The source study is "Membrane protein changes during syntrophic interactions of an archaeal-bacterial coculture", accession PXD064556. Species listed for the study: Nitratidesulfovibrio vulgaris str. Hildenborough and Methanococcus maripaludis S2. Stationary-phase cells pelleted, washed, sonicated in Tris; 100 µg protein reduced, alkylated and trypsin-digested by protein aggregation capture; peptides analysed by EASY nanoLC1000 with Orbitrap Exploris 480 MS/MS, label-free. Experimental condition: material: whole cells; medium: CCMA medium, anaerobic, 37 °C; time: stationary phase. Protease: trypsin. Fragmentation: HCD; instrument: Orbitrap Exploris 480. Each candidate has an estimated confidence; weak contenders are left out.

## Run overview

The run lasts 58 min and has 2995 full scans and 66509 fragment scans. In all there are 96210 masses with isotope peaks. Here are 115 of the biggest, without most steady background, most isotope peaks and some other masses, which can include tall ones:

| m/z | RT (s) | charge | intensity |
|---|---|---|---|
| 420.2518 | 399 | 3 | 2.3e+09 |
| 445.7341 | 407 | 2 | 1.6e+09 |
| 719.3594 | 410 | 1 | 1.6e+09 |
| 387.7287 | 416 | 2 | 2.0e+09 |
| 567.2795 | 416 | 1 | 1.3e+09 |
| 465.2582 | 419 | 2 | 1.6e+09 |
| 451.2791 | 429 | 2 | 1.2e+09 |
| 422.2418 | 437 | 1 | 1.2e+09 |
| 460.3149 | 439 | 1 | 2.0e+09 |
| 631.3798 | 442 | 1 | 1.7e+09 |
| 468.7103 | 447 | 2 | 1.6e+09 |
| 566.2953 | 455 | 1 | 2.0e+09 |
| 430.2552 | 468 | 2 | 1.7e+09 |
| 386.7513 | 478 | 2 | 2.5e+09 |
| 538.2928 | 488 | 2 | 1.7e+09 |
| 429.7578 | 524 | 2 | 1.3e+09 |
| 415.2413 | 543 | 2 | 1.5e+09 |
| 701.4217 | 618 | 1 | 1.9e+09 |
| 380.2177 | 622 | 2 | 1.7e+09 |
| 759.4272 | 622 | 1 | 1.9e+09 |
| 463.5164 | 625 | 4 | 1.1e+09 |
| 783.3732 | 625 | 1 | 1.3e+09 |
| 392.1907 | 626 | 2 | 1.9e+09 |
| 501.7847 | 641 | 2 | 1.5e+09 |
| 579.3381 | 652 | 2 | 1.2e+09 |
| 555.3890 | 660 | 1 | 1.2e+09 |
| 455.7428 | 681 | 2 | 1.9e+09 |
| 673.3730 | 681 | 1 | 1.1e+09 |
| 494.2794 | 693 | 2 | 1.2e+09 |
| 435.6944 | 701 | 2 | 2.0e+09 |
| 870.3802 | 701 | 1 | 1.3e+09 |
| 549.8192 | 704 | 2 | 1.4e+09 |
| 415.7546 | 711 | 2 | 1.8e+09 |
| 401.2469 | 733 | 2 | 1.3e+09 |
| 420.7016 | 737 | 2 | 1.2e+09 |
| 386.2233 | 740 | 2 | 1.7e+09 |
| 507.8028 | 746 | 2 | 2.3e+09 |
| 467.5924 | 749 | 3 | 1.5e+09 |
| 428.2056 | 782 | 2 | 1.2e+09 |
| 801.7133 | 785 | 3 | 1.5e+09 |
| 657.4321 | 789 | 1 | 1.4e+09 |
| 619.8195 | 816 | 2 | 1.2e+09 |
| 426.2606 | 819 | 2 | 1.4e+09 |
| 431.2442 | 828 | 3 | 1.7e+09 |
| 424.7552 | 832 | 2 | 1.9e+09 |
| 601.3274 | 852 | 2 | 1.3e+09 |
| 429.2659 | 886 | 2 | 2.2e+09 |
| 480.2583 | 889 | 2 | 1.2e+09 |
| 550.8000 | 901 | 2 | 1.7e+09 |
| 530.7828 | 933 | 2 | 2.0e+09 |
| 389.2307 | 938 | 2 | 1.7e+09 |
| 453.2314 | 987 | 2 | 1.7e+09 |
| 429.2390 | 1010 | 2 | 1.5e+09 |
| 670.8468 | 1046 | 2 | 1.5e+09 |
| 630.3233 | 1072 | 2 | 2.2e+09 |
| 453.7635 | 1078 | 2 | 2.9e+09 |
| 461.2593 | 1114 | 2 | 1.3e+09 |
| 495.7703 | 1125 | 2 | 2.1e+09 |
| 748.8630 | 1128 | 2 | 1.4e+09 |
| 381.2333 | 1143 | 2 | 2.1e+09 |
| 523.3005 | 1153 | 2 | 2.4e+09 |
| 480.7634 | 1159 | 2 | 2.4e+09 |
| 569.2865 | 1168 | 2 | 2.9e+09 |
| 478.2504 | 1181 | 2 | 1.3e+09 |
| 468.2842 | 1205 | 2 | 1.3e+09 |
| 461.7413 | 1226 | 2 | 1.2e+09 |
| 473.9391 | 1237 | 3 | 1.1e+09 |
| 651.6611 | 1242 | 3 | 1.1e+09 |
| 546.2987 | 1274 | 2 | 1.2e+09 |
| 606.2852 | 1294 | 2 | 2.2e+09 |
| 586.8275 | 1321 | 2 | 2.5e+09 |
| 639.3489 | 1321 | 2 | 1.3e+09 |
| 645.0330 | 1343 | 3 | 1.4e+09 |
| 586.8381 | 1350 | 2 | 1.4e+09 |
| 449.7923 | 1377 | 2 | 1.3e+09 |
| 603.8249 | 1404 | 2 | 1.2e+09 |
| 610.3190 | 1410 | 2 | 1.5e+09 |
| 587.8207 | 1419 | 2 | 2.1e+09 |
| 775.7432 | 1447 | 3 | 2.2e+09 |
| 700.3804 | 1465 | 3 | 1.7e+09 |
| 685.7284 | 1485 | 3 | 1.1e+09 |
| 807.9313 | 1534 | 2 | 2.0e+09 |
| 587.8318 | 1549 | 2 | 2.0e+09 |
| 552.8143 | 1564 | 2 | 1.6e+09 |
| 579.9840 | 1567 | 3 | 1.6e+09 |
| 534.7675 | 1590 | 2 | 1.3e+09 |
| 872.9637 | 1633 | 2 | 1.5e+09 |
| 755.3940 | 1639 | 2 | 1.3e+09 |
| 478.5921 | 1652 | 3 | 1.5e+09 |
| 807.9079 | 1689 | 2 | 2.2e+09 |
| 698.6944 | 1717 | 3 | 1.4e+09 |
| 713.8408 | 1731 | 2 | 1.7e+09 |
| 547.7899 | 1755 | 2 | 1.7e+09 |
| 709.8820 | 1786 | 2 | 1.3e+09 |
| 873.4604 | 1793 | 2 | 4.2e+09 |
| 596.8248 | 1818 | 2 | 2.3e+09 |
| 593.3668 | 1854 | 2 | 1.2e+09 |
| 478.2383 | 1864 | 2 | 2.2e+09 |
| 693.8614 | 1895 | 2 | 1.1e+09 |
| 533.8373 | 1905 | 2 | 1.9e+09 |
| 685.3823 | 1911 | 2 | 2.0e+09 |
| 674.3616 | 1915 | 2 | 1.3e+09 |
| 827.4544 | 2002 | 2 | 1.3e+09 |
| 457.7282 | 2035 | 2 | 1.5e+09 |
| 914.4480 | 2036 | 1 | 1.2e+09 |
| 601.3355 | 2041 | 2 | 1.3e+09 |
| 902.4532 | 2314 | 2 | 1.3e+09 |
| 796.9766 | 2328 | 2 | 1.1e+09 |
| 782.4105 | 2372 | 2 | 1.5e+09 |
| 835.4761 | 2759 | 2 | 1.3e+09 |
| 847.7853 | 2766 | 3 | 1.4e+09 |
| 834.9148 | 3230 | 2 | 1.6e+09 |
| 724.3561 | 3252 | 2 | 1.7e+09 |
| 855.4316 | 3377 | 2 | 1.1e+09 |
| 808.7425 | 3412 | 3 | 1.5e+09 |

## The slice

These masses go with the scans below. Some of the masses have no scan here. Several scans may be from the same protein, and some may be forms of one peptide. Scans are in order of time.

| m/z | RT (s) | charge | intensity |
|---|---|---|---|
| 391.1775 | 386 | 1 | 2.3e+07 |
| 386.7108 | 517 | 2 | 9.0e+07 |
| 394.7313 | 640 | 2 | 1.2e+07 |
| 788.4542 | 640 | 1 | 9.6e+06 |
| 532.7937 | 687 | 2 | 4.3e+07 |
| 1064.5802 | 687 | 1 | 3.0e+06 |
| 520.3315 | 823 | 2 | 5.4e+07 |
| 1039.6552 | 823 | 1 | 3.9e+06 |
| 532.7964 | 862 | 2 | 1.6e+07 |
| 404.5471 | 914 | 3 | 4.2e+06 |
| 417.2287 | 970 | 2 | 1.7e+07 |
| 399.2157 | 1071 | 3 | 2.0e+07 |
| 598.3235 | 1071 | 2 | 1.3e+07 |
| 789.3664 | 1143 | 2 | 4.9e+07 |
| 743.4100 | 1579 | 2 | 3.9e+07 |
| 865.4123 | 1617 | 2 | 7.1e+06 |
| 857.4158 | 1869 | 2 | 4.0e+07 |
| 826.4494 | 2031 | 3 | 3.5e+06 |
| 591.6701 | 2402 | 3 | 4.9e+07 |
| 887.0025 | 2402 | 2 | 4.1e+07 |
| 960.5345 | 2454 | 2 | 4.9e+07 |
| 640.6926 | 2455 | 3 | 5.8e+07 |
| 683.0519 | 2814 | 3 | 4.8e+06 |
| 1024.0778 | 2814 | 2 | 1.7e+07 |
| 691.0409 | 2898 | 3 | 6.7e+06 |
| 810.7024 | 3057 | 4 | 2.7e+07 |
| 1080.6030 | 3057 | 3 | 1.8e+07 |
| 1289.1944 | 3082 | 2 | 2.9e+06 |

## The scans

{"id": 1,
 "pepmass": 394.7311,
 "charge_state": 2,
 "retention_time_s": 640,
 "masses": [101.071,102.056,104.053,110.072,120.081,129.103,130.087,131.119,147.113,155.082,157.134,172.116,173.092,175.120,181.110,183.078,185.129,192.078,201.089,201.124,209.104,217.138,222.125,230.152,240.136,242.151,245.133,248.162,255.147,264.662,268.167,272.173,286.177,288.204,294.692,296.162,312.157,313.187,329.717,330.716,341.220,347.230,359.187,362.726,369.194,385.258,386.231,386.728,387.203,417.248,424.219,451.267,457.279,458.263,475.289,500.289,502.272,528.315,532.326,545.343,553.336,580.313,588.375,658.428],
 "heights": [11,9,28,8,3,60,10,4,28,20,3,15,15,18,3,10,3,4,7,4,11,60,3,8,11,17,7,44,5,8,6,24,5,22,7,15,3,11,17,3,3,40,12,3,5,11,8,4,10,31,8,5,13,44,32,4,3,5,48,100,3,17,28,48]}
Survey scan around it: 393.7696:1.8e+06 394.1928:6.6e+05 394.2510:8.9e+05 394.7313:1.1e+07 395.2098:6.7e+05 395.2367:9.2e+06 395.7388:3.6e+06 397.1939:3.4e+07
Fragment ions: 147.11 y1, 248.16 y2, 347.23 y3, 475.29 y4, 588.38 y5, 294.69 y5++, 201.09 b2, 129.10 y1-H2O, 130.09 y1-NH3, 230.15 y2-H2O, 457.28 y4-H2O, 458.26 y4-NH3, 183.08 b2-H2O, 296.16 b3-H2O, 424.22 b4-H2O, 102.06 a1, 173.09 a2, 286.18 a3, 313.19 ALQ internal, 341.22 LQV internal, 101.07 imm(Q)
Top hit: EALQVTK
Confidence in the match: probable, 90%

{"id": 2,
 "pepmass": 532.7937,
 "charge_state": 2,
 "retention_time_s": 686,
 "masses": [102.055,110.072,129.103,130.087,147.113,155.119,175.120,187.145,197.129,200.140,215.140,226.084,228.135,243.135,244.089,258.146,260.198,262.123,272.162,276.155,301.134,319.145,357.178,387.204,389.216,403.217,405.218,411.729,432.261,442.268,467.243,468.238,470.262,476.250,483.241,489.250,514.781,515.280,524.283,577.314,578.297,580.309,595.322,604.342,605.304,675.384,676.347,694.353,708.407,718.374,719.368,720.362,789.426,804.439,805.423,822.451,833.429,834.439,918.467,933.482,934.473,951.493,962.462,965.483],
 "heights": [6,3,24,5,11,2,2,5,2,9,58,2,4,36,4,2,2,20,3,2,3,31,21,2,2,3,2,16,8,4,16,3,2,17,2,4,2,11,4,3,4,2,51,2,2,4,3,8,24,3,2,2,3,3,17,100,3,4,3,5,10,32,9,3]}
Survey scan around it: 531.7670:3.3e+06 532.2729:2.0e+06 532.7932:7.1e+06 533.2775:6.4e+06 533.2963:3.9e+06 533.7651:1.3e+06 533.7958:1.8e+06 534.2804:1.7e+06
Fragment ions: 147.11 y1, 276.16 y2, 432.26 y3, 595.32 y4, 708.41 y5, 822.45 y6, 411.73 y6++, 951.49 y7, 476.25 y7++, 243.14 b2, 357.18 b3, 470.26 b4, 789.43 b6, 918.47 b7, 129.10 y1-H2O, 130.09 y1-NH3, 258.15 y2-H2O, 577.31 y4-H2O, 578.30 y4-NH3, 804.44 y6-H2O, 805.42 y6-NH3, 403.22 y6-NH3++, 933.48 y7-H2O, 934.47 y7-NH3, 467.24 y7-H2O++, 215.14 a2, 442.27 a4, 524.28 precursor-NH3++, 200.14 NI-CO internal, 228.14 NI internal, 102.06 imm(E)
Top hit: LENIYREK
Confidence in the match: secure, 99%

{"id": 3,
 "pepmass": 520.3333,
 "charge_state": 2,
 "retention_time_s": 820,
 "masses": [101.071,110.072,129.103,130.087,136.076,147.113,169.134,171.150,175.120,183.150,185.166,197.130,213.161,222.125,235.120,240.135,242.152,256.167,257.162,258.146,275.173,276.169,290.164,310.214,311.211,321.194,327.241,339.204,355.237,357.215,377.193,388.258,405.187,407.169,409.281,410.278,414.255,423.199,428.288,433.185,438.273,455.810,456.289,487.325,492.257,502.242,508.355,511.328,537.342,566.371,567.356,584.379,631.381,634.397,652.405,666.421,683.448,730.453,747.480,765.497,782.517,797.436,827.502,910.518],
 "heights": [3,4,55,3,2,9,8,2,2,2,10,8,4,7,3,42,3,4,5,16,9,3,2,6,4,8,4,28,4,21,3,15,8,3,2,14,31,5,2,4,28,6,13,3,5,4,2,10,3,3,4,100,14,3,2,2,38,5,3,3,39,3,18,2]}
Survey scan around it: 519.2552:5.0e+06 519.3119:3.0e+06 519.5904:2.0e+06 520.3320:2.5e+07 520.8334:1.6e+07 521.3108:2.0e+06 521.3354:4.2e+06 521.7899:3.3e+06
Fragment ions: 147.11 y1, 275.17 y2, 388.26 y3, 487.33 y4, 584.38 y5, 683.45 y6, 782.52 y7, 455.81 y8++, 258.15 b2, 357.22 b3, 652.41 b6, 765.50 b7, 129.10 y1-H2O, 130.09 y1-NH3, 257.16 y2-H2O, 567.36 y5-NH3, 666.42 y6-NH3, 240.14 b2-H2O, 339.20 b3-H2O, 438.27 b4-H2O, 634.40 b6-H2O, 747.48 b7-H2O, 511.33 precursor-H2O++, 169.13 VP-CO internal, 185.17 VL-CO internal, 197.13 VP internal, 213.16 VL internal, 242.15 LQ internal, 310.21 PVL internal, 327.24 KVV internal, 409.28 VPVL internal, 101.07 imm(Q)
Top hit: EKVVPVLQK
Confidence in the match: secure, 99%

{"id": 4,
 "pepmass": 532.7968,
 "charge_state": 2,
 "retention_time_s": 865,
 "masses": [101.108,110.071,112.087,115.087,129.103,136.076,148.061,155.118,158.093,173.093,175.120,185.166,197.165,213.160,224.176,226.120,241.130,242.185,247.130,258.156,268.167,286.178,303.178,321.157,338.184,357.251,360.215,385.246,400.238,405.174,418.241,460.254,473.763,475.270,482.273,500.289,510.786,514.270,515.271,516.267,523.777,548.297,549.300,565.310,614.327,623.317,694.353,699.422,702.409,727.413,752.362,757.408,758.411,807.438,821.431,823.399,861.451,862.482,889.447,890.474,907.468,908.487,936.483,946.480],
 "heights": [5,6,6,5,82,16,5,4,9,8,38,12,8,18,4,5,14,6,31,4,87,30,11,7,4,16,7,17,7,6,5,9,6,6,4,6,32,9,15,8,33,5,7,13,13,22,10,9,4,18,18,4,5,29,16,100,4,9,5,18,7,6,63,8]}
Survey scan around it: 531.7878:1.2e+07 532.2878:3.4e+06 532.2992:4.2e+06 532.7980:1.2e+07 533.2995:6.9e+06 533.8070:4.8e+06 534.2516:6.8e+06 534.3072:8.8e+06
Fragment ions: 175.12 y1, 338.18 y2, 565.31 y4, 694.35 y5, 807.44 y6, 482.27 y7++, 258.16 b2, 500.29 b4, 614.33 b5, 727.41 b6, 890.47 b7, 158.09 y1-NH3, 321.16 y2-NH3, 473.76 y7-NH3++, 241.13 b2-NH3, 862.48 a7, 112.09 imm(R-NH3), 136.08 imm(Y)
Top hit: TRLENIYR
Confidence in the match: secure, 99%

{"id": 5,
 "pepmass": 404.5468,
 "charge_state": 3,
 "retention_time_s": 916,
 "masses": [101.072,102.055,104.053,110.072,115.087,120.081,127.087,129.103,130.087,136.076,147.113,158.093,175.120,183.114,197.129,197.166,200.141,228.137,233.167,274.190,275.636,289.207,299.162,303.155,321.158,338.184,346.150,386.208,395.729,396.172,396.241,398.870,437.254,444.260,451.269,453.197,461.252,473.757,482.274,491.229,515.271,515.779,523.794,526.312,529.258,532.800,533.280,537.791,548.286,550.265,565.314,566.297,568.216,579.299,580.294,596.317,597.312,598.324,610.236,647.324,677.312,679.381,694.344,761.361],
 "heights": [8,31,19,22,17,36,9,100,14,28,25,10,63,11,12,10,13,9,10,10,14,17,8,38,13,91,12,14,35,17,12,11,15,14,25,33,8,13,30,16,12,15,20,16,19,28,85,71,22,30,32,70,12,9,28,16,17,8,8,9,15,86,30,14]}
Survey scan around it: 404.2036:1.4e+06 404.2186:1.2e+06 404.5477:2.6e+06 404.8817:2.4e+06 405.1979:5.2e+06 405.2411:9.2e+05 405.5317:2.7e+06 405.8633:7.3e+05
Compared with scan 4, this peptide measures about 147.04 Da heavier. Shared peaks include scan 4's y1, y2, y4, y5 and y7++. Shifted by that mass: that scan's b4 to 647.32 (b5 here), b5 to 761.36 (b6 here).
Fragment ions: 175.12 y1, 338.18 y2, 451.27 y3, 565.31 y4, 694.34 y5, 482.27 y7++, 532.80 y8++, 647.32 b5, 761.36 b6, 158.09 y1-NH3, 321.16 y2-NH3, 548.29 y4-NH3, 473.76 y7-NH3++, 523.79 y8-H2O++, 398.87 precursor-NH3+++, 102.06 imm(E), 104.05 imm(M), 136.08 imm(Y)
Top hit: M(+15.99)TRLENIYR
Confidence in the match: secure, 99%

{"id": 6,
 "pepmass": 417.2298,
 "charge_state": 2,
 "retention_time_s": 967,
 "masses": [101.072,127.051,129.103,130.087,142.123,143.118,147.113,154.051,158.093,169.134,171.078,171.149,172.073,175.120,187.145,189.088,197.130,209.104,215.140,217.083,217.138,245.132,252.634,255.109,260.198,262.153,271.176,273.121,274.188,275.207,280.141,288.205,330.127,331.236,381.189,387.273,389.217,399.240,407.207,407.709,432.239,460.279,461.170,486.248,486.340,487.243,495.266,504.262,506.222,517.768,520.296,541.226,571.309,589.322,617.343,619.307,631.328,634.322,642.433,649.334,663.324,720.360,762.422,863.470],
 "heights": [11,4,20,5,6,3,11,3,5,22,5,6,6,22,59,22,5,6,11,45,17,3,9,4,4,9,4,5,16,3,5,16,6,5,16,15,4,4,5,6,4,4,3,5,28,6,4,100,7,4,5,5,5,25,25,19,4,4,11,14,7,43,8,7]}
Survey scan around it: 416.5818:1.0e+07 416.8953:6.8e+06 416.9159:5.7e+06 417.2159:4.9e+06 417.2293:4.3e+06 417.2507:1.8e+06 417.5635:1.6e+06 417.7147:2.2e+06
Fragment ions: 147.11 y1, 260.20 y2, 331.24 y3, 460.28 y4, 589.32 y5, 720.36 y6, 245.13 b2, 129.10 y1-H2O, 130.09 y1-NH3, 571.31 y5-H2O, 217.14 a2
Top hit: LMEEALK
Confidence in the match: secure, 98%
Another precursor seems to contribute: AHATPQGVVVLR, charge 3, m/z 416.58; its peaks: 175.12 y1, 209.10 b2, 280.14 b3, 288.21 y2, 381.19 b4, 387.27 y3, 486.34 y4, 642.43 y6, 663.32 b7

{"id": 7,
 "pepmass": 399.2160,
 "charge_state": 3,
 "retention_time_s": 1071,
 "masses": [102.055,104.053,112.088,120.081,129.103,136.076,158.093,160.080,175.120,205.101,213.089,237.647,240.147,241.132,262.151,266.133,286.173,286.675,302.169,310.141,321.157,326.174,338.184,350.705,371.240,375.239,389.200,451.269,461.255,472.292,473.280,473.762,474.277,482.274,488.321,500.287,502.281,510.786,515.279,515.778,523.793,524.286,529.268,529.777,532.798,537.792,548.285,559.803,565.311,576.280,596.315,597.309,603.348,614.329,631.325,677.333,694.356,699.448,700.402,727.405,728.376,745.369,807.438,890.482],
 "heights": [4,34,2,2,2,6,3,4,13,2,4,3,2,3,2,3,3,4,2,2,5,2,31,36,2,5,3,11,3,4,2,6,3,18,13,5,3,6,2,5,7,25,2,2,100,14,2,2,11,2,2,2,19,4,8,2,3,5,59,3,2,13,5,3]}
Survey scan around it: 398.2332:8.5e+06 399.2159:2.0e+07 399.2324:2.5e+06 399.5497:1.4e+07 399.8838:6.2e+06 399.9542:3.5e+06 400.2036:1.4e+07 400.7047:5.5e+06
Compared with scan 5, the neutral mass is about 15.99 Da lighter. The peaks in common include scan 5's y1, y2, y3, y4, y5, y7++ and y8++. Shifted by that mass: that scan's b5 to 631.33, b6 to 745.37.
Fragment ions: 175.12 y1, 338.18 y2, 451.27 y3, 565.31 y4, 694.36 y5, 807.44 y6, 482.27 y7++, 532.80 y8++, 389.20 b3, 502.28 b4, 631.33 b5, 745.37 b6, 158.09 y1-NH3, 321.16 y2-NH3, 548.29 y4-NH3, 677.33 y5-NH3, 473.76 y7-NH3++, 523.79 y8-H2O++, 524.29 y8-NH3++, 205.10 a2, 371.24 TRL internal, 500.29 TRLE internal, 102.06 imm(E), 104.05 imm(M), 112.09 imm(R-NH3), 136.08 imm(Y)
Top hit: MTRLENIYR
Confidence in the match: secure, 99%

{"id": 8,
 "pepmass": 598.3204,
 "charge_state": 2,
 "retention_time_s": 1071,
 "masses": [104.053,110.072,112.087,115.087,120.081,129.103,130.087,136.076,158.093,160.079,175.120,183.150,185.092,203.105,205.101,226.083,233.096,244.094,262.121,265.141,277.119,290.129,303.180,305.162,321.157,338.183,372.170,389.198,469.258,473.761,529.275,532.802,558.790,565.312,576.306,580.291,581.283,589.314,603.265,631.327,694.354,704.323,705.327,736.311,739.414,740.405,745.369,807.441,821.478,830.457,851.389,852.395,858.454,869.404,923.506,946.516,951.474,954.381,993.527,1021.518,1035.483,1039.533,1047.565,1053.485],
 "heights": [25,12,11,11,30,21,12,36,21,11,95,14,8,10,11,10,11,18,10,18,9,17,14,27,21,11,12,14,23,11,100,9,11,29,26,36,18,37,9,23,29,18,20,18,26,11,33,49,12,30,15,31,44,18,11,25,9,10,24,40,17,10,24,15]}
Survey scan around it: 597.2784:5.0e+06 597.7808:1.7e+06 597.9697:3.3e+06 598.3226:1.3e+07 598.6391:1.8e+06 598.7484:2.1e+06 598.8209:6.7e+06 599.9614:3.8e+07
Same neutral mass as scan 7, at another charge and at about the same time. Recurring here: that scan's b5, b6, y1, y2, y4, y5, y6 and y8++.
Fragment ions: 175.12 y1, 338.18 y2, 565.31 y4, 694.35 y5, 807.44 y6, 532.80 y8++, 233.10 b2, 389.20 b3, 631.33 b5, 745.37 b6, 858.45 b7, 1021.52 b8, 158.09 y1-NH3, 321.16 y2-NH3, 946.52 y7-NH3, 473.76 y7-NH3++, 1047.57 y8-NH3, 372.17 b3-NH3, 205.10 a2, 830.46 a7, 993.53 a8, 589.31 precursor-H2O++, 226.08 EN-H2O internal, 244.09 EN internal, 104.05 imm(M), 112.09 imm(R-NH3), 136.08 imm(Y)
Top hit: MTRLENIYR
Confidence in the match: secure, 99%

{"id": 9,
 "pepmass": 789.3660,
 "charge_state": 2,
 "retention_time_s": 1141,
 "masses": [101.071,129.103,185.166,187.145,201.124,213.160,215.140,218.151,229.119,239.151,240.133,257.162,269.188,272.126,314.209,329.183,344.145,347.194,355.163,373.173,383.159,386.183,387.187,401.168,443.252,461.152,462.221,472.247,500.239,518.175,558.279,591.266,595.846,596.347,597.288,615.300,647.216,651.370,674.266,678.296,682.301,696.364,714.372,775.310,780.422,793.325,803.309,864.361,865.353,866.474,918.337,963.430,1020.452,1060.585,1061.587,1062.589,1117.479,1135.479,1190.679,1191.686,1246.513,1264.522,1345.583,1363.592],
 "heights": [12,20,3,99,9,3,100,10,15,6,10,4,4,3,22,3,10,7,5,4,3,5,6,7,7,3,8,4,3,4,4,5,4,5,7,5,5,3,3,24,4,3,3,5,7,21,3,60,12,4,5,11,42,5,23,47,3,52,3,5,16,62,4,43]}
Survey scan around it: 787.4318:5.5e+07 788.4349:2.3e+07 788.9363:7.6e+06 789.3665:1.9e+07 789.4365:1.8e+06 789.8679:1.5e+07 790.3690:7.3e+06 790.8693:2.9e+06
Fragment ions: 218.15 y2, 347.19 y3, 462.22 y4, 591.27 y5, 678.30 y6, 793.33 y7, 864.36 y8, 963.43 y9, 1020.45 y10, 1135.48 y11, 1264.52 y12, 1363.59 y13, 682.30 y13++, 215.14 b2, 314.21 b3, 443.25 b4, 558.28 b5, 615.30 b6, 714.37 b7, 201.12 y2-NH3, 329.18 y3-H2O, 775.31 y7-H2O, 1246.51 y12-H2O, 1345.58 y13-H2O, 597.29 b6-H2O, 696.36 b7-H2O, 187.15 a2, 185.17 LV-CO internal, 213.16 LV internal, 229.12 VE internal, 272.13 DGV internal, 344.15 VED internal, 355.16 DEK-H2O internal, 373.17 DEK internal, 401.17 VEDG internal, 461.15 SEDE internal
Top hit: TLVEDGVADSEDEKA
Confidence in the match: secure, 99%

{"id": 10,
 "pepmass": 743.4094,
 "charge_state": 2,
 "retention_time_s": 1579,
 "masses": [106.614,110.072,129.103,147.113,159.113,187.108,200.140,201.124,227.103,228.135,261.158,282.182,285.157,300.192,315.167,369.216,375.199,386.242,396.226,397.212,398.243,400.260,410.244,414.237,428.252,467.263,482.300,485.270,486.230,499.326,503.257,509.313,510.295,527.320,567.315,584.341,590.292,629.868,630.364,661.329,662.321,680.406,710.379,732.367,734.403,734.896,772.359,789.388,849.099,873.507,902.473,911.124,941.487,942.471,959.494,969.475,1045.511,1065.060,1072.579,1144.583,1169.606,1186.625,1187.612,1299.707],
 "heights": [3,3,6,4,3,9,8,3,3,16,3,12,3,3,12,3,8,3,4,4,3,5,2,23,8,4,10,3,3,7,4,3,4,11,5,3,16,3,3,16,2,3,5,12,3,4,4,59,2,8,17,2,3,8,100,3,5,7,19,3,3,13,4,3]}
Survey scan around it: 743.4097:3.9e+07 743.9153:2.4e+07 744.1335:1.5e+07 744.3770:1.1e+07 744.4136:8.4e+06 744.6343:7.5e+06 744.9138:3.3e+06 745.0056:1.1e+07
Fragment ions: 147.11 y1, 261.16 y2, 375.20 y3, 503.26 y4, 590.29 y5, 661.33 y6, 732.37 y7, 789.39 y8, 902.47 y9, 959.49 y10, 1072.58 y11, 1186.63 y12, 1299.71 y13, 187.11 b2, 300.19 b3, 414.24 b4, 527.32 b5, 584.34 b6, 129.10 y1-H2O, 486.23 y4-NH3, 772.36 y8-NH3, 941.49 y10-H2O, 942.47 y10-NH3, 1169.61 y12-NH3, 282.18 b3-H2O, 396.23 b4-H2O, 397.21 b4-NH3, 509.31 b5-H2O, 510.30 b5-NH3, 567.32 b6-NH3, 680.41 b7-NH3, 159.11 a2, 386.24 a4, 499.33 a5, 734.40 precursor-H2O++, 734.90 precursor-NH3++, 200.14 LN-CO internal, 201.12 SL internal, 228.14 LN internal, 285.16 NIG internal, 315.17 SLN internal, 398.24 LNIG internal, 428.25 SLNI internal
Top hit: VSLNIGLGAASQNNK
Confidence in the match: secure, 99%

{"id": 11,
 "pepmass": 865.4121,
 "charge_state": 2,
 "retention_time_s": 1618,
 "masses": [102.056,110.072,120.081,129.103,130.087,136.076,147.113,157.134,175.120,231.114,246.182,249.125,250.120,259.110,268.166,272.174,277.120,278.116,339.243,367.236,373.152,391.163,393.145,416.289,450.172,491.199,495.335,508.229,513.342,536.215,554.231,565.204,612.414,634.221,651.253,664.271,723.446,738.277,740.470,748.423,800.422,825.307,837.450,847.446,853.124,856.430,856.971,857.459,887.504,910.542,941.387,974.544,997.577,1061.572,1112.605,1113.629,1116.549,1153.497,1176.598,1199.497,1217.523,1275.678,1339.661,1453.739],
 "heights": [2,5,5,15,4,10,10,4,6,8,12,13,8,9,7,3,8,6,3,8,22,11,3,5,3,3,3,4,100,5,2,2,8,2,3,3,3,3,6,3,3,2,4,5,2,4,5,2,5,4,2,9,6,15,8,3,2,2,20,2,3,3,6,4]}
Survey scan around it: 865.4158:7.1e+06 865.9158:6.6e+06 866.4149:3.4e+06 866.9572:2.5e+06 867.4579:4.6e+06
Fragment ions: 147.11 y1, 246.18 y2, 416.29 y4, 513.34 y5, 612.41 y6, 740.47 y7, 887.50 y8, 974.54 y9, 1061.57 y10, 1176.60 y11, 1339.66 y12, 277.12 b2, 391.16 b3, 554.23 b4, 129.10 y1-H2O, 130.09 y1-NH3, 723.45 y7-NH3, 910.54 y9-CH4SO, 997.58 y10-CH4SO, 1112.61 y11-CH4SO, 259.11 b2-H2O, 373.15 b3-H2O, 536.22 b4-H2O, 738.28 b6-H2O, 825.31 b7-H2O, 102.06 a1, 249.13 a2, 250.12 NY-CO internal, 268.17 PGI internal, 278.12 NY internal, 367.24 VPGI internal, 393.15 NYD internal, 120.08 imm(F), 136.08 imm(Y)
Top hit: EFNYDSSM(+15.99)QVPGIVK
Confidence in the match: secure, 99%

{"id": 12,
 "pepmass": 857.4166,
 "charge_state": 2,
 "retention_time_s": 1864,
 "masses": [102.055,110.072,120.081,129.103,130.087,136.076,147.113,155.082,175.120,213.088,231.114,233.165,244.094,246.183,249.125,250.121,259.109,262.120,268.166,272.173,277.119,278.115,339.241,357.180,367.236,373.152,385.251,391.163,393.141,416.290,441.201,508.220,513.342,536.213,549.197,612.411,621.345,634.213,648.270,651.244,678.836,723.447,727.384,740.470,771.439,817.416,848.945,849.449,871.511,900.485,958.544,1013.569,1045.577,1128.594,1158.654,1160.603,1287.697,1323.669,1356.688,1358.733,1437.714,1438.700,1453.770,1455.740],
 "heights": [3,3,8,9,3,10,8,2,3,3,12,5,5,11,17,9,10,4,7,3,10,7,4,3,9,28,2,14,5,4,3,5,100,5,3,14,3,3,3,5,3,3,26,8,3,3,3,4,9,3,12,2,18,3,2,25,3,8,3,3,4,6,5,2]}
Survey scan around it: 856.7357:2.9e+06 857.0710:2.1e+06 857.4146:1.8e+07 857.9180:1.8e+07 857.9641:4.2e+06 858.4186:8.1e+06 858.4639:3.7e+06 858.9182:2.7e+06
Against scan 11, the neutral mass is about 15.99 Da lighter. Recurring here: that scan's b2, b3, y1, y2, y4, y5, y6 and y7. Shifted by that mass: that scan's y8 to 871.51, y9 to 958.54, y10 to 1045.58, y11 to 1160.60, y12 to 1323.67.
Fragment ions: 147.11 y1, 246.18 y2, 416.29 y4, 513.34 y5, 612.41 y6, 740.47 y7, 871.51 y8, 958.54 y9, 1045.58 y10, 1160.60 y11, 1323.67 y12, 1437.71 y13, 277.12 b2, 391.16 b3, 129.10 y1-H2O, 130.09 y1-NH3, 723.45 y7-NH3, 259.11 b2-H2O, 373.15 b3-H2O, 536.21 b4-H2O, 651.24 b5-H2O, 102.06 a1, 249.13 a2, 155.08 PG internal, 250.12 NY-CO internal, 262.12 FN internal, 268.17 PGI internal, 278.12 NY internal, 367.24 VPGI internal, 393.14 NYD internal, 120.08 imm(F), 136.08 imm(Y)
Top hit: EFNYDSSMQVPGIVK
Confidence in the match: secure, 99%
Another precursor seems to contribute: FLPDIDLEKEEIPR, charge 2, m/z 857.46; its peaks: 175.12 y1, 272.17 y2, 771.44 y6, 900.49 y7, 1013.57 y8, 1128.59 y9

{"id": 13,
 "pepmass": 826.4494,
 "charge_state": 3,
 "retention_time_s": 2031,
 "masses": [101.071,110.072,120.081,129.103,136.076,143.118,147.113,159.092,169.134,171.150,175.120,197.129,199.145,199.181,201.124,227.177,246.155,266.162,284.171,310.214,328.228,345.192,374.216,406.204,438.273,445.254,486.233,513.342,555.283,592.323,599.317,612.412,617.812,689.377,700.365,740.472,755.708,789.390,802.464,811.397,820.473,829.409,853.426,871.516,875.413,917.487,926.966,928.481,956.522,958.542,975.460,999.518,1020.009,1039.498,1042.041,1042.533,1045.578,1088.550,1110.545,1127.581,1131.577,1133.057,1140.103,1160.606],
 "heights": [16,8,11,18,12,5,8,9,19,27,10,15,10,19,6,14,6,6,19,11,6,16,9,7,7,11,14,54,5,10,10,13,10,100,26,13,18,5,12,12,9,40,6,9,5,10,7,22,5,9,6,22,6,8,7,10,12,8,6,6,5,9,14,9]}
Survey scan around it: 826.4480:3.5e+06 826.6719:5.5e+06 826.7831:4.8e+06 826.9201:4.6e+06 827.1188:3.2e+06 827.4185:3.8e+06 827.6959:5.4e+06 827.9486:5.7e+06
Compared with scan 12, the neutral mass is about 763.51 Da heavier. The peaks in common include that scan's y1, y5, y6, y7, y8, y9, y10 and y11.
Fragment ions: 147.11 y1, 513.34 y5, 612.41 y6, 740.47 y7, 871.52 y8, 958.54 y9, 1045.58 y10, 1160.61 y11, 1042.04 y18++, 1140.10 y20++, 199.15 b2, 129.10 y1-H2O, 1131.58 y20-NH3++, 438.27 b8-H2O++, 171.15 a2, 310.21 PVL internal, 101.07 imm(Q), 120.08 imm(F), 136.08 imm(Y), 1042.53 y18++ M+1
Top hit: VVPVLQKEFNYDSSMQVPGIVK
Confidence in the match: probable, 90%

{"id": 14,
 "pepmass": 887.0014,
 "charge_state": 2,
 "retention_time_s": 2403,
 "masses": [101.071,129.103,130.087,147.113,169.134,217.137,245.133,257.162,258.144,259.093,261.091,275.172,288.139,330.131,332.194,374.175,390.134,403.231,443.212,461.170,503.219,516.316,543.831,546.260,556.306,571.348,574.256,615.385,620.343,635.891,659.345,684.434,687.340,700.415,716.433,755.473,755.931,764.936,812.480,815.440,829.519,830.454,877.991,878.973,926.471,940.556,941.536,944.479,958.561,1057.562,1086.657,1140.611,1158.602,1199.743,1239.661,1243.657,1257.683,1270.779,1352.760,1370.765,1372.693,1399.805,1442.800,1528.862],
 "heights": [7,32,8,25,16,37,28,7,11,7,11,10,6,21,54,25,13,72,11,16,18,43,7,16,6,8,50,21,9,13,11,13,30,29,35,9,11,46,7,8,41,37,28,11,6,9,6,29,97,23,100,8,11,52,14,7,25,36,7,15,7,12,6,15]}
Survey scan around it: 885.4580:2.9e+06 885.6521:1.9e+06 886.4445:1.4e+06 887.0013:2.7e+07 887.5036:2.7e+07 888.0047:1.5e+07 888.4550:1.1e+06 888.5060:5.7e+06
Relative to scan 6, this peptide measures about 939.54 Da heavier. The peaks in common include scan 6's b2 and y1. Moved by the same mass: that scan's y2 to 1199.74 (y11 here), y3 to 1270.78 (y12 here), y5 to 1528.86 (y14 here).
Fragment ions: 147.11 y1, 275.17 y2, 332.19 y3, 403.23 y4, 516.32 y5, 615.39 y6, 716.43 y7, 829.52 y8, 958.56 y9, 1086.66 y10, 543.83 y10++, 1199.74 y11, 1270.78 y12, 635.89 y12++, 700.42 y13++, 1528.86 y14, 764.94 y14++, 830.45 y15++, 245.13 b2, 374.18 b3, 503.22 b4, 574.26 b5, 687.34 b6, 815.44 b7, 944.48 b8, 1057.56 b9, 1158.60 b10, 1257.68 b11, 1370.77 b12, 129.10 y1-H2O, 130.09 y1-NH3, 257.16 y2-H2O, 258.14 y2-NH3, 940.56 y9-H2O, 941.54 y9-NH3, 755.93 y14-H2O++, 926.47 b8-H2O, 1140.61 b10-H2O, 1239.66 b11-H2O, 620.34 b11-H2O++, 1352.76 b12-H2O, 217.14 a2, 546.26 a5, 659.35 a6, 877.99 precursor-H2O++, 259.09 EE internal, 261.09 ME internal, 330.13 EEA internal, 390.13 MEE internal, 443.21 EEAL internal, 461.17 MEEA internal, 101.07 imm(Q)
Top hit: LMEEALKELTVIAGQK
Confidence in the match: secure, 99%

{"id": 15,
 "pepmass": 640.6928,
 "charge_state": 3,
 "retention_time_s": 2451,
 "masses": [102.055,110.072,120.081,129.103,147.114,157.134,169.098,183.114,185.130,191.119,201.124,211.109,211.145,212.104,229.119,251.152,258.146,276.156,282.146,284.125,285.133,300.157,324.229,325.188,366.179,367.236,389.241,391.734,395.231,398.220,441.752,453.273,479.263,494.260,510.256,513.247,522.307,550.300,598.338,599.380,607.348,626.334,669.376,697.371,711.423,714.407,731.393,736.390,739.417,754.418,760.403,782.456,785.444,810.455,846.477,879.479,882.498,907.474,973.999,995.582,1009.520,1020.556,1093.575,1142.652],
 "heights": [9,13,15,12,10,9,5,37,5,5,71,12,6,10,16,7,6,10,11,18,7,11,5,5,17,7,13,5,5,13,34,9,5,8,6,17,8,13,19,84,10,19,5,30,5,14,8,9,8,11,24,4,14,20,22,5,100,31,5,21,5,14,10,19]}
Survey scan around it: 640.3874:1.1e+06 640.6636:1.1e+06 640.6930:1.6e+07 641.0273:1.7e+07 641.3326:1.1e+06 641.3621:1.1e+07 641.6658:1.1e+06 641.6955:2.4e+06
Fragment ions: 147.11 y1, 276.16 y2, 389.24 y3, 599.38 y5, 714.41 y6, 785.44 y7, 882.50 y8, 441.75 y8++, 995.58 y9, 1142.65 y10, 754.42 y13++, 846.48 y15++, 229.12 b2, 300.16 b3, 129.10 y1-H2O, 258.15 y2-H2O, 211.11 b2-H2O, 282.15 b3-H2O, 395.23 b4-H2O, 510.26 b5-H2O, 760.40 b7-H2O, 907.47 b8-H2O, 1020.56 b9-H2O, 102.06 a1, 201.12 a2, 157.13 AL-CO internal, 169.10 PA internal, 185.13 AL internal, 211.15 IP internal, 251.15 LH internal, 284.13 PAD internal, 324.23 PLL internal, 366.18 DLH internal, 398.22 LHF internal, 453.27 PLLE internal, 479.26 LDLH internal, 494.26 PADPL internal, 513.25 DLHF internal, 607.35 PADPLL internal, 110.07 imm(H), 120.08 imm(F)
Top hit: EVALDLHFIPADPLLEK
Confidence in the match: secure, 99%

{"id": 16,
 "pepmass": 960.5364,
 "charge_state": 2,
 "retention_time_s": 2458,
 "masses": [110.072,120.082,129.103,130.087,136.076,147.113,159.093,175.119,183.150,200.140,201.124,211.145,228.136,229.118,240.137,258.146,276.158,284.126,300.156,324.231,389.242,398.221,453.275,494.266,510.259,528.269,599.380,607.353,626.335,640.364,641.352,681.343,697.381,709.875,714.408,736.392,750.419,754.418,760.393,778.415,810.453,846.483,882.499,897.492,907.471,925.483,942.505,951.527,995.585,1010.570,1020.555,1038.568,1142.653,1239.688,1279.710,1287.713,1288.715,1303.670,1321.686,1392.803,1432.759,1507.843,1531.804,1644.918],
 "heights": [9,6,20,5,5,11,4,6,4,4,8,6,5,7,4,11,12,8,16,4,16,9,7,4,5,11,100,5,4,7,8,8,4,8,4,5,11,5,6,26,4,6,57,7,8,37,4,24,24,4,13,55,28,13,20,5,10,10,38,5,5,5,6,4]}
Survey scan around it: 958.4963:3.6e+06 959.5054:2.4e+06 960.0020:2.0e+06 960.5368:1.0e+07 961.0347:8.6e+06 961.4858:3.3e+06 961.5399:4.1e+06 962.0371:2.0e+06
Same neutral mass as scan 15, in a different charge state and at about the same time. Shared peaks include scan 15's y3, y5, y6, y8, y9, y10, y13++ and y15++.
Fragment ions: 147.11 y1, 276.16 y2, 389.24 y3, 599.38 y5, 714.41 y6, 882.50 y8, 995.59 y9, 1142.65 y10, 1279.71 y11, 640.36 y11++, 1392.80 y12, 1507.84 y13, 754.42 y13++, 846.48 y15++, 229.12 b2, 300.16 b3, 528.27 b5, 641.35 b6, 778.42 b7, 925.48 b8, 1038.57 b9, 1321.69 b12, 709.88 b13++, 1644.92 b15, 129.10 y1-H2O, 130.09 y1-NH3, 258.15 y2-H2O, 697.38 y6-NH3, 510.26 b5-H2O, 907.47 b8-H2O, 1020.56 b9-H2O, 1303.67 b12-H2O, 201.12 a2, 750.42 a7, 897.49 a8, 1010.57 a9, 951.53 precursor-H2O++, 183.15 IP-CO internal, 211.15 IP internal, 284.13 PAD internal, 324.23 PLL internal, 398.22 LHF internal, 453.28 PLLE internal, 494.27 PADPL internal, 607.35 PADPLL internal, 110.07 imm(H), 120.08 imm(F)
Top hit: EVALDLHFIPADPLLEK
Confidence in the match: secure, 99%

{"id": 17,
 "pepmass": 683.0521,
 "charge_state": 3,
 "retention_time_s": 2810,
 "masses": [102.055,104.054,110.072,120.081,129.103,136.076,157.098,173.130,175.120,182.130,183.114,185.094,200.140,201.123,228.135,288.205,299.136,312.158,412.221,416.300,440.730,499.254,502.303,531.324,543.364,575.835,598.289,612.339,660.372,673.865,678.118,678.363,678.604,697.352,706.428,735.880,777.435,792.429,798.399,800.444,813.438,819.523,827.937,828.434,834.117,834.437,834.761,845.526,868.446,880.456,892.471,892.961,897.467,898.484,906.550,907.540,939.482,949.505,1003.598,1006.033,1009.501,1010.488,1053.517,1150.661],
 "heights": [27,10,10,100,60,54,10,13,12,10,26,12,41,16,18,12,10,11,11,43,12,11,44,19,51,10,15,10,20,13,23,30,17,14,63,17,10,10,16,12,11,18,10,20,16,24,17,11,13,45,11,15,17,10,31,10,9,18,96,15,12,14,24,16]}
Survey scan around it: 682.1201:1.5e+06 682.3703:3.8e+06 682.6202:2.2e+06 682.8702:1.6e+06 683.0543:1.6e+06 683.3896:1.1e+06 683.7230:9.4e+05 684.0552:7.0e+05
Fragment ions: 175.12 y1, 288.21 y2, 543.36 y5, 706.43 y6, 906.55 y8, 1003.60 y9, 502.30 y9++, 1150.66 y10, 575.84 y10++, 201.12 b2, 499.25 b5, 612.34 b6, 798.40 b8, 897.47 b9, 183.11 b2-H2O, 880.46 b9-NH3, 173.13 a2, 129.10 GV-CO internal, 157.10 GV internal, 185.09 SP internal, 299.14 PSN internal, 412.22 PSNI internal, 598.29 PSNIGE internal, 102.06 imm(E), 120.08 imm(F), 136.08 imm(Y)
Top hit: ISPSNIGEVFPSIYGVVLR
Confidence in the match: secure, 99%
Another precursor seems to contribute: QVTMEKLLEALKANFEGYEDIRK, charge 4, m/z 682.12; its peaks: 228.14 b2, 416.30 y3, 531.32 y4, 660.37 y5, 1009.50 y8

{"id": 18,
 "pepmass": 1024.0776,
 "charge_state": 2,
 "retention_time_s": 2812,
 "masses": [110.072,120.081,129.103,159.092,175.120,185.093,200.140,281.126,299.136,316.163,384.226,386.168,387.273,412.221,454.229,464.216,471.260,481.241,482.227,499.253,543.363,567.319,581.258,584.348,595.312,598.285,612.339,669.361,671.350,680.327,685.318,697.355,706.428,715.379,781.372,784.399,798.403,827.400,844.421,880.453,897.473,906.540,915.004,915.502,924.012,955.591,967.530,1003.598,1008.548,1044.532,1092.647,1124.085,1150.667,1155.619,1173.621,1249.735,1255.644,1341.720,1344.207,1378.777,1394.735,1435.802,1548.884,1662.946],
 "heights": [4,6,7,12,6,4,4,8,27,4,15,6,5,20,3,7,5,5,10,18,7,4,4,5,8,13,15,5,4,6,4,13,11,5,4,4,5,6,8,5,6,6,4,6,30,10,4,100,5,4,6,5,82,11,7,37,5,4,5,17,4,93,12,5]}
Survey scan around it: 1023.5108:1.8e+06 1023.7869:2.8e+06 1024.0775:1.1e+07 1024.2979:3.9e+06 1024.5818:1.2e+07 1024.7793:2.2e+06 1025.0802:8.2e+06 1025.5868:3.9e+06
The same neutral mass as scan 17, in a different charge state and at about the same time. Shared peaks include scan 17's b8, b9, y1, y5, y6, y8, y9 and y10.
Fragment ions: 175.12 y1, 387.27 y3, 543.36 y5, 706.43 y6, 906.54 y8, 1003.60 y9, 1150.67 y10, 1249.74 y11, 1378.78 y12, 1435.80 y13, 1548.88 y14, 924.01 y17++, 967.53 y18++, 499.25 b5, 612.34 b6, 669.36 b7, 798.40 b8, 897.47 b9, 1044.53 b10, 1341.72 b13, 567.32 y10-NH3++, 915.00 y17-H2O++, 915.50 y17-NH3++, 481.24 b5-H2O, 482.23 b5-NH3, 595.31 b6-NH3, 781.37 b8-NH3, 880.45 b9-NH3, 471.26 a5, 185.09 SP internal, 281.13 PSN-H2O internal, 299.14 PSN internal, 386.17 SPSN internal, 412.22 PSNI internal, 598.29 PSNIGE internal, 120.08 imm(F)
Top hit: ISPSNIGEVFPSIYGVVLR
Confidence in the match: secure, 99%

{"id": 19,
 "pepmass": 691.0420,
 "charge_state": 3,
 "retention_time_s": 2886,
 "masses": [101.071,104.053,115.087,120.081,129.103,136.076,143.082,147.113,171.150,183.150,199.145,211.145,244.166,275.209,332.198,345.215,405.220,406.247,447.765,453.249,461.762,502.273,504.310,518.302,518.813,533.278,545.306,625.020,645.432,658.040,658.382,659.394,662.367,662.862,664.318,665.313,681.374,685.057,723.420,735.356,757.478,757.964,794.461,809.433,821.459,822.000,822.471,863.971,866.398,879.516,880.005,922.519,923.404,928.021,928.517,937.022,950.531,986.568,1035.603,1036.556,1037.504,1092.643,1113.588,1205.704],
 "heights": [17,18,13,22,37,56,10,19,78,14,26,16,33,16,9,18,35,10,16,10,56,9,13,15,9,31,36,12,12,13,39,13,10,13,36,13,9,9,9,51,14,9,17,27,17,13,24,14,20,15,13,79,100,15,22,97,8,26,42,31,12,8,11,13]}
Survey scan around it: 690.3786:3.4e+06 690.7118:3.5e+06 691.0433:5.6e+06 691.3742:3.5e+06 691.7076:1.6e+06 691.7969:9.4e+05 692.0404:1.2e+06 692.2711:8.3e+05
Fragment ions: 147.11 y1, 244.17 y2, 345.22 y3, 533.28 y5, 664.32 y6, 735.36 y7, 866.40 y8, 211.15 b2, 723.42 b6, 794.46 b7, 922.52 b8, 461.76 b8++, 1035.60 b9, 518.30 b9++, 1205.70 b11, 129.10 y1-H2O, 453.25 b8-NH3++, 183.15 a2, 681.37 PVIHYA internal, 101.07 imm(Q), 104.05 imm(M), 136.08 imm(Y)
Top hit: LPVIHYAQLLGMAMGMTPK
Confidence in the match: secure, 99%

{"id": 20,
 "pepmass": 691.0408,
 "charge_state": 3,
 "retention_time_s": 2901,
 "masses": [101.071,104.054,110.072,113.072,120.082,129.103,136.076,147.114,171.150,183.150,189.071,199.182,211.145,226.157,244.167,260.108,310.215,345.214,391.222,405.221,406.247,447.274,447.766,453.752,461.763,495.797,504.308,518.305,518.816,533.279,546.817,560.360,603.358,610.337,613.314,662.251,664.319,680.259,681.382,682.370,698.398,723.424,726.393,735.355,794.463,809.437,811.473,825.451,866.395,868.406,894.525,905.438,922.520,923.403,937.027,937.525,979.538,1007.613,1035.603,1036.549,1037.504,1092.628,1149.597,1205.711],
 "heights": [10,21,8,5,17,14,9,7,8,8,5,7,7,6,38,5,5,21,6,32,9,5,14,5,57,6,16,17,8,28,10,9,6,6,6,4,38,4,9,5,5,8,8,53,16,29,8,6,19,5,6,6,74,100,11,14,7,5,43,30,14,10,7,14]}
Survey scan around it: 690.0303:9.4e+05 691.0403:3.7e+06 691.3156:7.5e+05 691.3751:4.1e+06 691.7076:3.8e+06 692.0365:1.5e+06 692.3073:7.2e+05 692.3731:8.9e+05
The same precursor as scan 19 and at about the same time. Recurring here: that scan's b11, y1, y2, y3, y5, y6, y7 and y8.
Fragment ions: 147.11 y1, 244.17 y2, 345.21 y3, 533.28 y5, 664.32 y6, 735.36 y7, 866.40 y8, 1149.60 y11, 211.15 b2, 310.22 b3, 560.36 b5, 723.42 b6, 794.46 b7, 922.52 b8, 461.76 b8++, 1035.60 b9, 518.31 b9++, 1205.71 b11, 603.36 b11++, 129.10 y1-H2O, 226.16 y2-H2O, 183.15 a2, 894.53 a8, 1007.61 a9, 189.07 GM internal, 260.11 GMA internal, 447.27 PVIH internal, 610.34 PVIHY internal, 101.07 imm(Q), 104.05 imm(M), 110.07 imm(H), 136.08 imm(Y)
Top hit: LPVIHYAQLLGMAMGMTPK
Confidence in the match: probable, 95%

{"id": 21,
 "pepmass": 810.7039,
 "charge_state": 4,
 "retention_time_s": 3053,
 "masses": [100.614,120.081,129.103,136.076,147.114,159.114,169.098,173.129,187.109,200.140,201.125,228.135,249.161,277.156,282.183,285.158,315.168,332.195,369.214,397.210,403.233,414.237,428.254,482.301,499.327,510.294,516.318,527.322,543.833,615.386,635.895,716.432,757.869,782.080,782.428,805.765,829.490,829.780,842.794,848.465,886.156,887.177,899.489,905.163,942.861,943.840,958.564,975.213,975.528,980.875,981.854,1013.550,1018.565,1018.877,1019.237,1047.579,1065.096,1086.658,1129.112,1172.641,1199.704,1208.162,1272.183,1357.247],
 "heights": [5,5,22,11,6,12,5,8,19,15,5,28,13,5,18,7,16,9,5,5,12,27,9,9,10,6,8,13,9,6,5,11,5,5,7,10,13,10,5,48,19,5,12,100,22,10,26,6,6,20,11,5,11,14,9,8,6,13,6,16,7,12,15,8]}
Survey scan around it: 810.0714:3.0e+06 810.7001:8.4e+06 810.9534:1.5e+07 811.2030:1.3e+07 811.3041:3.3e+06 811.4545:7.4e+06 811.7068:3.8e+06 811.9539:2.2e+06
Relative to scan 14, this peptide measures about 1466.80 Da heavier. Recurring here: that scan's y4, y5, y6, y7, y9, y10, y10++ and y12++.
Fragment ions: 147.11 y1, 332.20 y3, 403.23 y4, 516.32 y5, 615.39 y6, 716.43 y7, 958.56 y9, 1086.66 y10, 543.83 y10++, 635.90 y12++, 510.29 y14+++, 1065.10 y19++, 1129.11 y20++, 1172.64 y21++, 1208.16 y22++, 1272.18 y24++, 848.47 y24+++, 886.16 y25+++, 1357.25 y26++, 905.16 y26+++, 942.86 y27+++, 980.88 y28+++, 1018.57 y29+++, 1047.58 y30+++, 187.11 b2, 414.24 b4, 527.32 b5, 129.10 y1-H2O, 315.17 y3-NH3, 169.10 b2-H2O, 282.18 b3-H2O, 397.21 b4-NH3, 782.43 b16-NH3++, 159.11 a2, 499.33 a5, 173.13 SL-CO internal, 200.14 LN-CO internal, 201.13 SL internal, 228.14 LN internal, 285.16 NIG internal, 428.25 SLNI internal
Top hit: VSLNIGLGAASQNNKLMEEALKELTVIAGQK
Confidence in the match: secure, 99%

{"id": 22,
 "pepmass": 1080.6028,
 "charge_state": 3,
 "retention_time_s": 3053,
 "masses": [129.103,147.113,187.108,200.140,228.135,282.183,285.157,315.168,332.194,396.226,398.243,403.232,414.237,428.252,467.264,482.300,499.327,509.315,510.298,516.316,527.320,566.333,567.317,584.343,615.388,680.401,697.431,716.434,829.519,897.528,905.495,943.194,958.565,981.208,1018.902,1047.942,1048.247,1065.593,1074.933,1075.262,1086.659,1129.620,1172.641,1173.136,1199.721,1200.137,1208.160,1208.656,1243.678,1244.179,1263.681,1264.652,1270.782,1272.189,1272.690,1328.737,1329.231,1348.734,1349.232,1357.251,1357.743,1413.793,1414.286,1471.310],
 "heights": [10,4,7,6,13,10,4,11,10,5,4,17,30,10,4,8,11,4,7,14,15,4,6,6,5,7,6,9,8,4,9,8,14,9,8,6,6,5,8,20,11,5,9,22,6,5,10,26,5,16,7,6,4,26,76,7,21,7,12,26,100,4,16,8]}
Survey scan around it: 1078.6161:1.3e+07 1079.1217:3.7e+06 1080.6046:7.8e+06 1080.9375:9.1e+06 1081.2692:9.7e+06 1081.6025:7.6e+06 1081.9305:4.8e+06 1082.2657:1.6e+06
Same neutral mass as scan 21, in a different charge state and at about the same time. Shared peaks include scan 21's y6, y7, y9, y10, y21++, y22++, y24++ and y26++.
Fragment ions: 147.11 y1, 332.19 y3, 403.23 y4, 516.32 y5, 615.39 y6, 716.43 y7, 829.52 y8, 958.57 y9, 1086.66 y10, 1270.78 y12, 1172.64 y21++, 1208.16 y22++, 1243.68 y23++, 1272.19 y24++, 1328.74 y25++, 1357.25 y26++, 1413.79 y27++, 187.11 b2, 414.24 b4, 527.32 b5, 584.34 b6, 697.43 b7, 129.10 y1-H2O, 315.17 y3-NH3, 1263.68 y24-NH3++, 1348.73 y26-NH3++, 282.18 b3-H2O, 396.23 b4-H2O, 509.32 b5-H2O, 510.30 b5-NH3, 566.33 b6-H2O, 567.32 b6-NH3, 680.40 b7-NH3, 499.33 a5, 1074.93 precursor-NH3+++, 200.14 LN-CO internal, 228.14 LN internal, 285.16 NIG internal, 398.24 LNIG internal, 428.25 SLNI internal, 1075.26 precursor-NH3+++ M+1, 1173.14 y21++ M+1, 1208.66 y22++ M+1, 1272.69 y24++ M+1, 1329.23 y25++ M+1, 1349.23 y26-NH3++ M+1
Top hit: VSLNIGLGAASQNNKLMEEALKELTVIAGQK
Confidence in the match: secure, 99%

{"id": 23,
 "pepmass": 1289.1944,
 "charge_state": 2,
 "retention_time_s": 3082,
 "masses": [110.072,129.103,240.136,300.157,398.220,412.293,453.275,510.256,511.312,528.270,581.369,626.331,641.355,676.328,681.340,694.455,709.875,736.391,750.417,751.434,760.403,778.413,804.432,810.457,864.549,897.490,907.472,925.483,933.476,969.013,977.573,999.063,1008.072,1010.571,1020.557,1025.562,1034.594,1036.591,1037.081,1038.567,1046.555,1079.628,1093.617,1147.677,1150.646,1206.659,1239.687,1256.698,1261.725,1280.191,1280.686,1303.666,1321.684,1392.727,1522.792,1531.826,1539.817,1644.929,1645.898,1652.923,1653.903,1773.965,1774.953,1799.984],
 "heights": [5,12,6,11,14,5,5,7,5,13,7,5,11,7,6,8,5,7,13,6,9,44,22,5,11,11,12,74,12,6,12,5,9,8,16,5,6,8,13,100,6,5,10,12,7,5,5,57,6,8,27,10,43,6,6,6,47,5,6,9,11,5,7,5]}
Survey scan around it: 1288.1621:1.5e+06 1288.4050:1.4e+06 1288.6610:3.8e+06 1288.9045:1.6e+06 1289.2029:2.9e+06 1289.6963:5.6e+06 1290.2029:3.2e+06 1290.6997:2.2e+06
Compared with scan 16, this peptide measures about 657.32 Da heavier. Shared peaks include that scan's b3, b5, b6, b7, b8, b9, b12 and b13++. Moved by the same mass: that scan's y1 to 804.43 (y7 here), y2 to 933.48 (y8 here), y3 to 1046.56 (y9 here), y5 to 1256.70 (y11 here), y8 to 1539.82 (y14 here).
Fragment ions: 804.43 y7, 933.48 y8, 1046.56 y9, 1256.70 y11, 1539.82 y14, 1799.98 y16, 969.01 y17++, 1025.56 y18++, 300.16 b3, 528.27 b5, 641.36 b6, 778.41 b7, 925.48 b8, 1038.57 b9, 1206.66 b11, 1321.68 b12, 709.88 b13++, 1531.83 b14, 1773.97 b16, 1008.07 b18++, 1036.59 b19++, 1522.79 y14-NH3, 510.26 b5-H2O, 760.40 b7-H2O, 907.47 b8-H2O, 1020.56 b9-H2O, 1303.67 b12-H2O, 999.06 b18-H2O++, 750.42 a7, 897.49 a8, 1010.57 a9, 1280.19 precursor-H2O++, 1280.69 precursor-NH3++, 398.22 LHF internal, 412.29 KLGI internal, 453.28 PLLE internal, 581.37 PLLEK internal, 694.46 PLLEKL internal, 110.07 imm(H)
Top hit: EVALDLHFIPADPLLEKLGINME
Confidence in the match: secure, 99%

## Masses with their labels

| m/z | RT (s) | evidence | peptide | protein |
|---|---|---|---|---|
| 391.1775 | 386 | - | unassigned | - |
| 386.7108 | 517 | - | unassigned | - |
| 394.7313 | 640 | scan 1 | EALQVTK | Uncharacterized protein (Q725K0) |
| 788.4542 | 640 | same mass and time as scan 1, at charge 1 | EALQVTK | Uncharacterized protein (Q725K0) |
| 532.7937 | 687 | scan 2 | LENIYREK | rplE |
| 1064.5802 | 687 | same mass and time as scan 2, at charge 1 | LENIYREK | rplE |
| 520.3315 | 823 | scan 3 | EKVVPVLQK | rplE |
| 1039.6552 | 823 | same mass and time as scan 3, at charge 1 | EKVVPVLQK | rplE |
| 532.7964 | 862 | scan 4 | TRLENIYR | rplE |
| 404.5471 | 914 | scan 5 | M(+15.99)TRLENIYR | rplE |
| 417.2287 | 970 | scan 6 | LMEEALK | rplE |
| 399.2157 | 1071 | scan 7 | MTRLENIYR | rplE |
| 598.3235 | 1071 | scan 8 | MTRLENIYR | rplE |
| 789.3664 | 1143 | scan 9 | TLVEDGVADSEDEKA | Uncharacterized protein (Q725K0) |
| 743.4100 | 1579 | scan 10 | VSLNIGLGAASQNNK | rplE |
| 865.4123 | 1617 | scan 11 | EFNYDSSM(+15.99)QVPGIVK | rplE |
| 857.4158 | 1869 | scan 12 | EFNYDSSMQVPGIVK | rplE |
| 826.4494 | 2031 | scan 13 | VVPVLQKEFNYDSSMQVPGIVK | rplE |
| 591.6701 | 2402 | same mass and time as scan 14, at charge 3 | LMEEALKELTVIAGQK | rplE |
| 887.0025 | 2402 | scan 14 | LMEEALKELTVIAGQK | rplE |
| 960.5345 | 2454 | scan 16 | EVALDLHFIPADPLLEK | hdrB1 |
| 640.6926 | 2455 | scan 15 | EVALDLHFIPADPLLEK | hdrB1 |
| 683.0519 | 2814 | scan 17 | ISPSNIGEVFPSIYGVVLR | Uncharacterized protein (Q725K0) |
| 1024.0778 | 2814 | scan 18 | ISPSNIGEVFPSIYGVVLR | Uncharacterized protein (Q725K0) |
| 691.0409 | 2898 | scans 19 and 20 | LPVIHYAQLLGMAMGMTPK | hdrB1 |
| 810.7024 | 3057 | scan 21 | VSLNIGLGAASQNNKLMEEALKELTVIAGQK | rplE |
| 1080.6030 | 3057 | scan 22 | VSLNIGLGAASQNNKLMEEALKELTVIAGQK | rplE |
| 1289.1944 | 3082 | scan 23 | EVALDLHFIPADPLLEKLGINME | hdrB1 |

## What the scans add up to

- Scans 1, 9, 17 and 18: 3 peptides of Uncharacterized protein (DVU_3173, Q725K0, Nitratidesulfovibrio vulgaris). These scans cover residues 7-13 and 25-58 of its 58 residues.
- Scans 2, 3, 4, 5, 6, 7, 8, 10, 11, 12, 13, 14, 21 and 22: 10 peptides of Large ribosomal subunit protein uL5 (rplE, Q72CG8, Nitratidesulfovibrio vulgaris). These scans cover residues 1-64 of its 179 residues.
- Scans 15, 16, 19, 20 and 23: 3 peptides of H(2)/formate:CoB-CoM heterodisulfide,ferredoxin reductase subunit B1 (hdrB1, Q6LY38, Methanococcus maripaludis). These scans cover residues 260-301 of its 301 residues.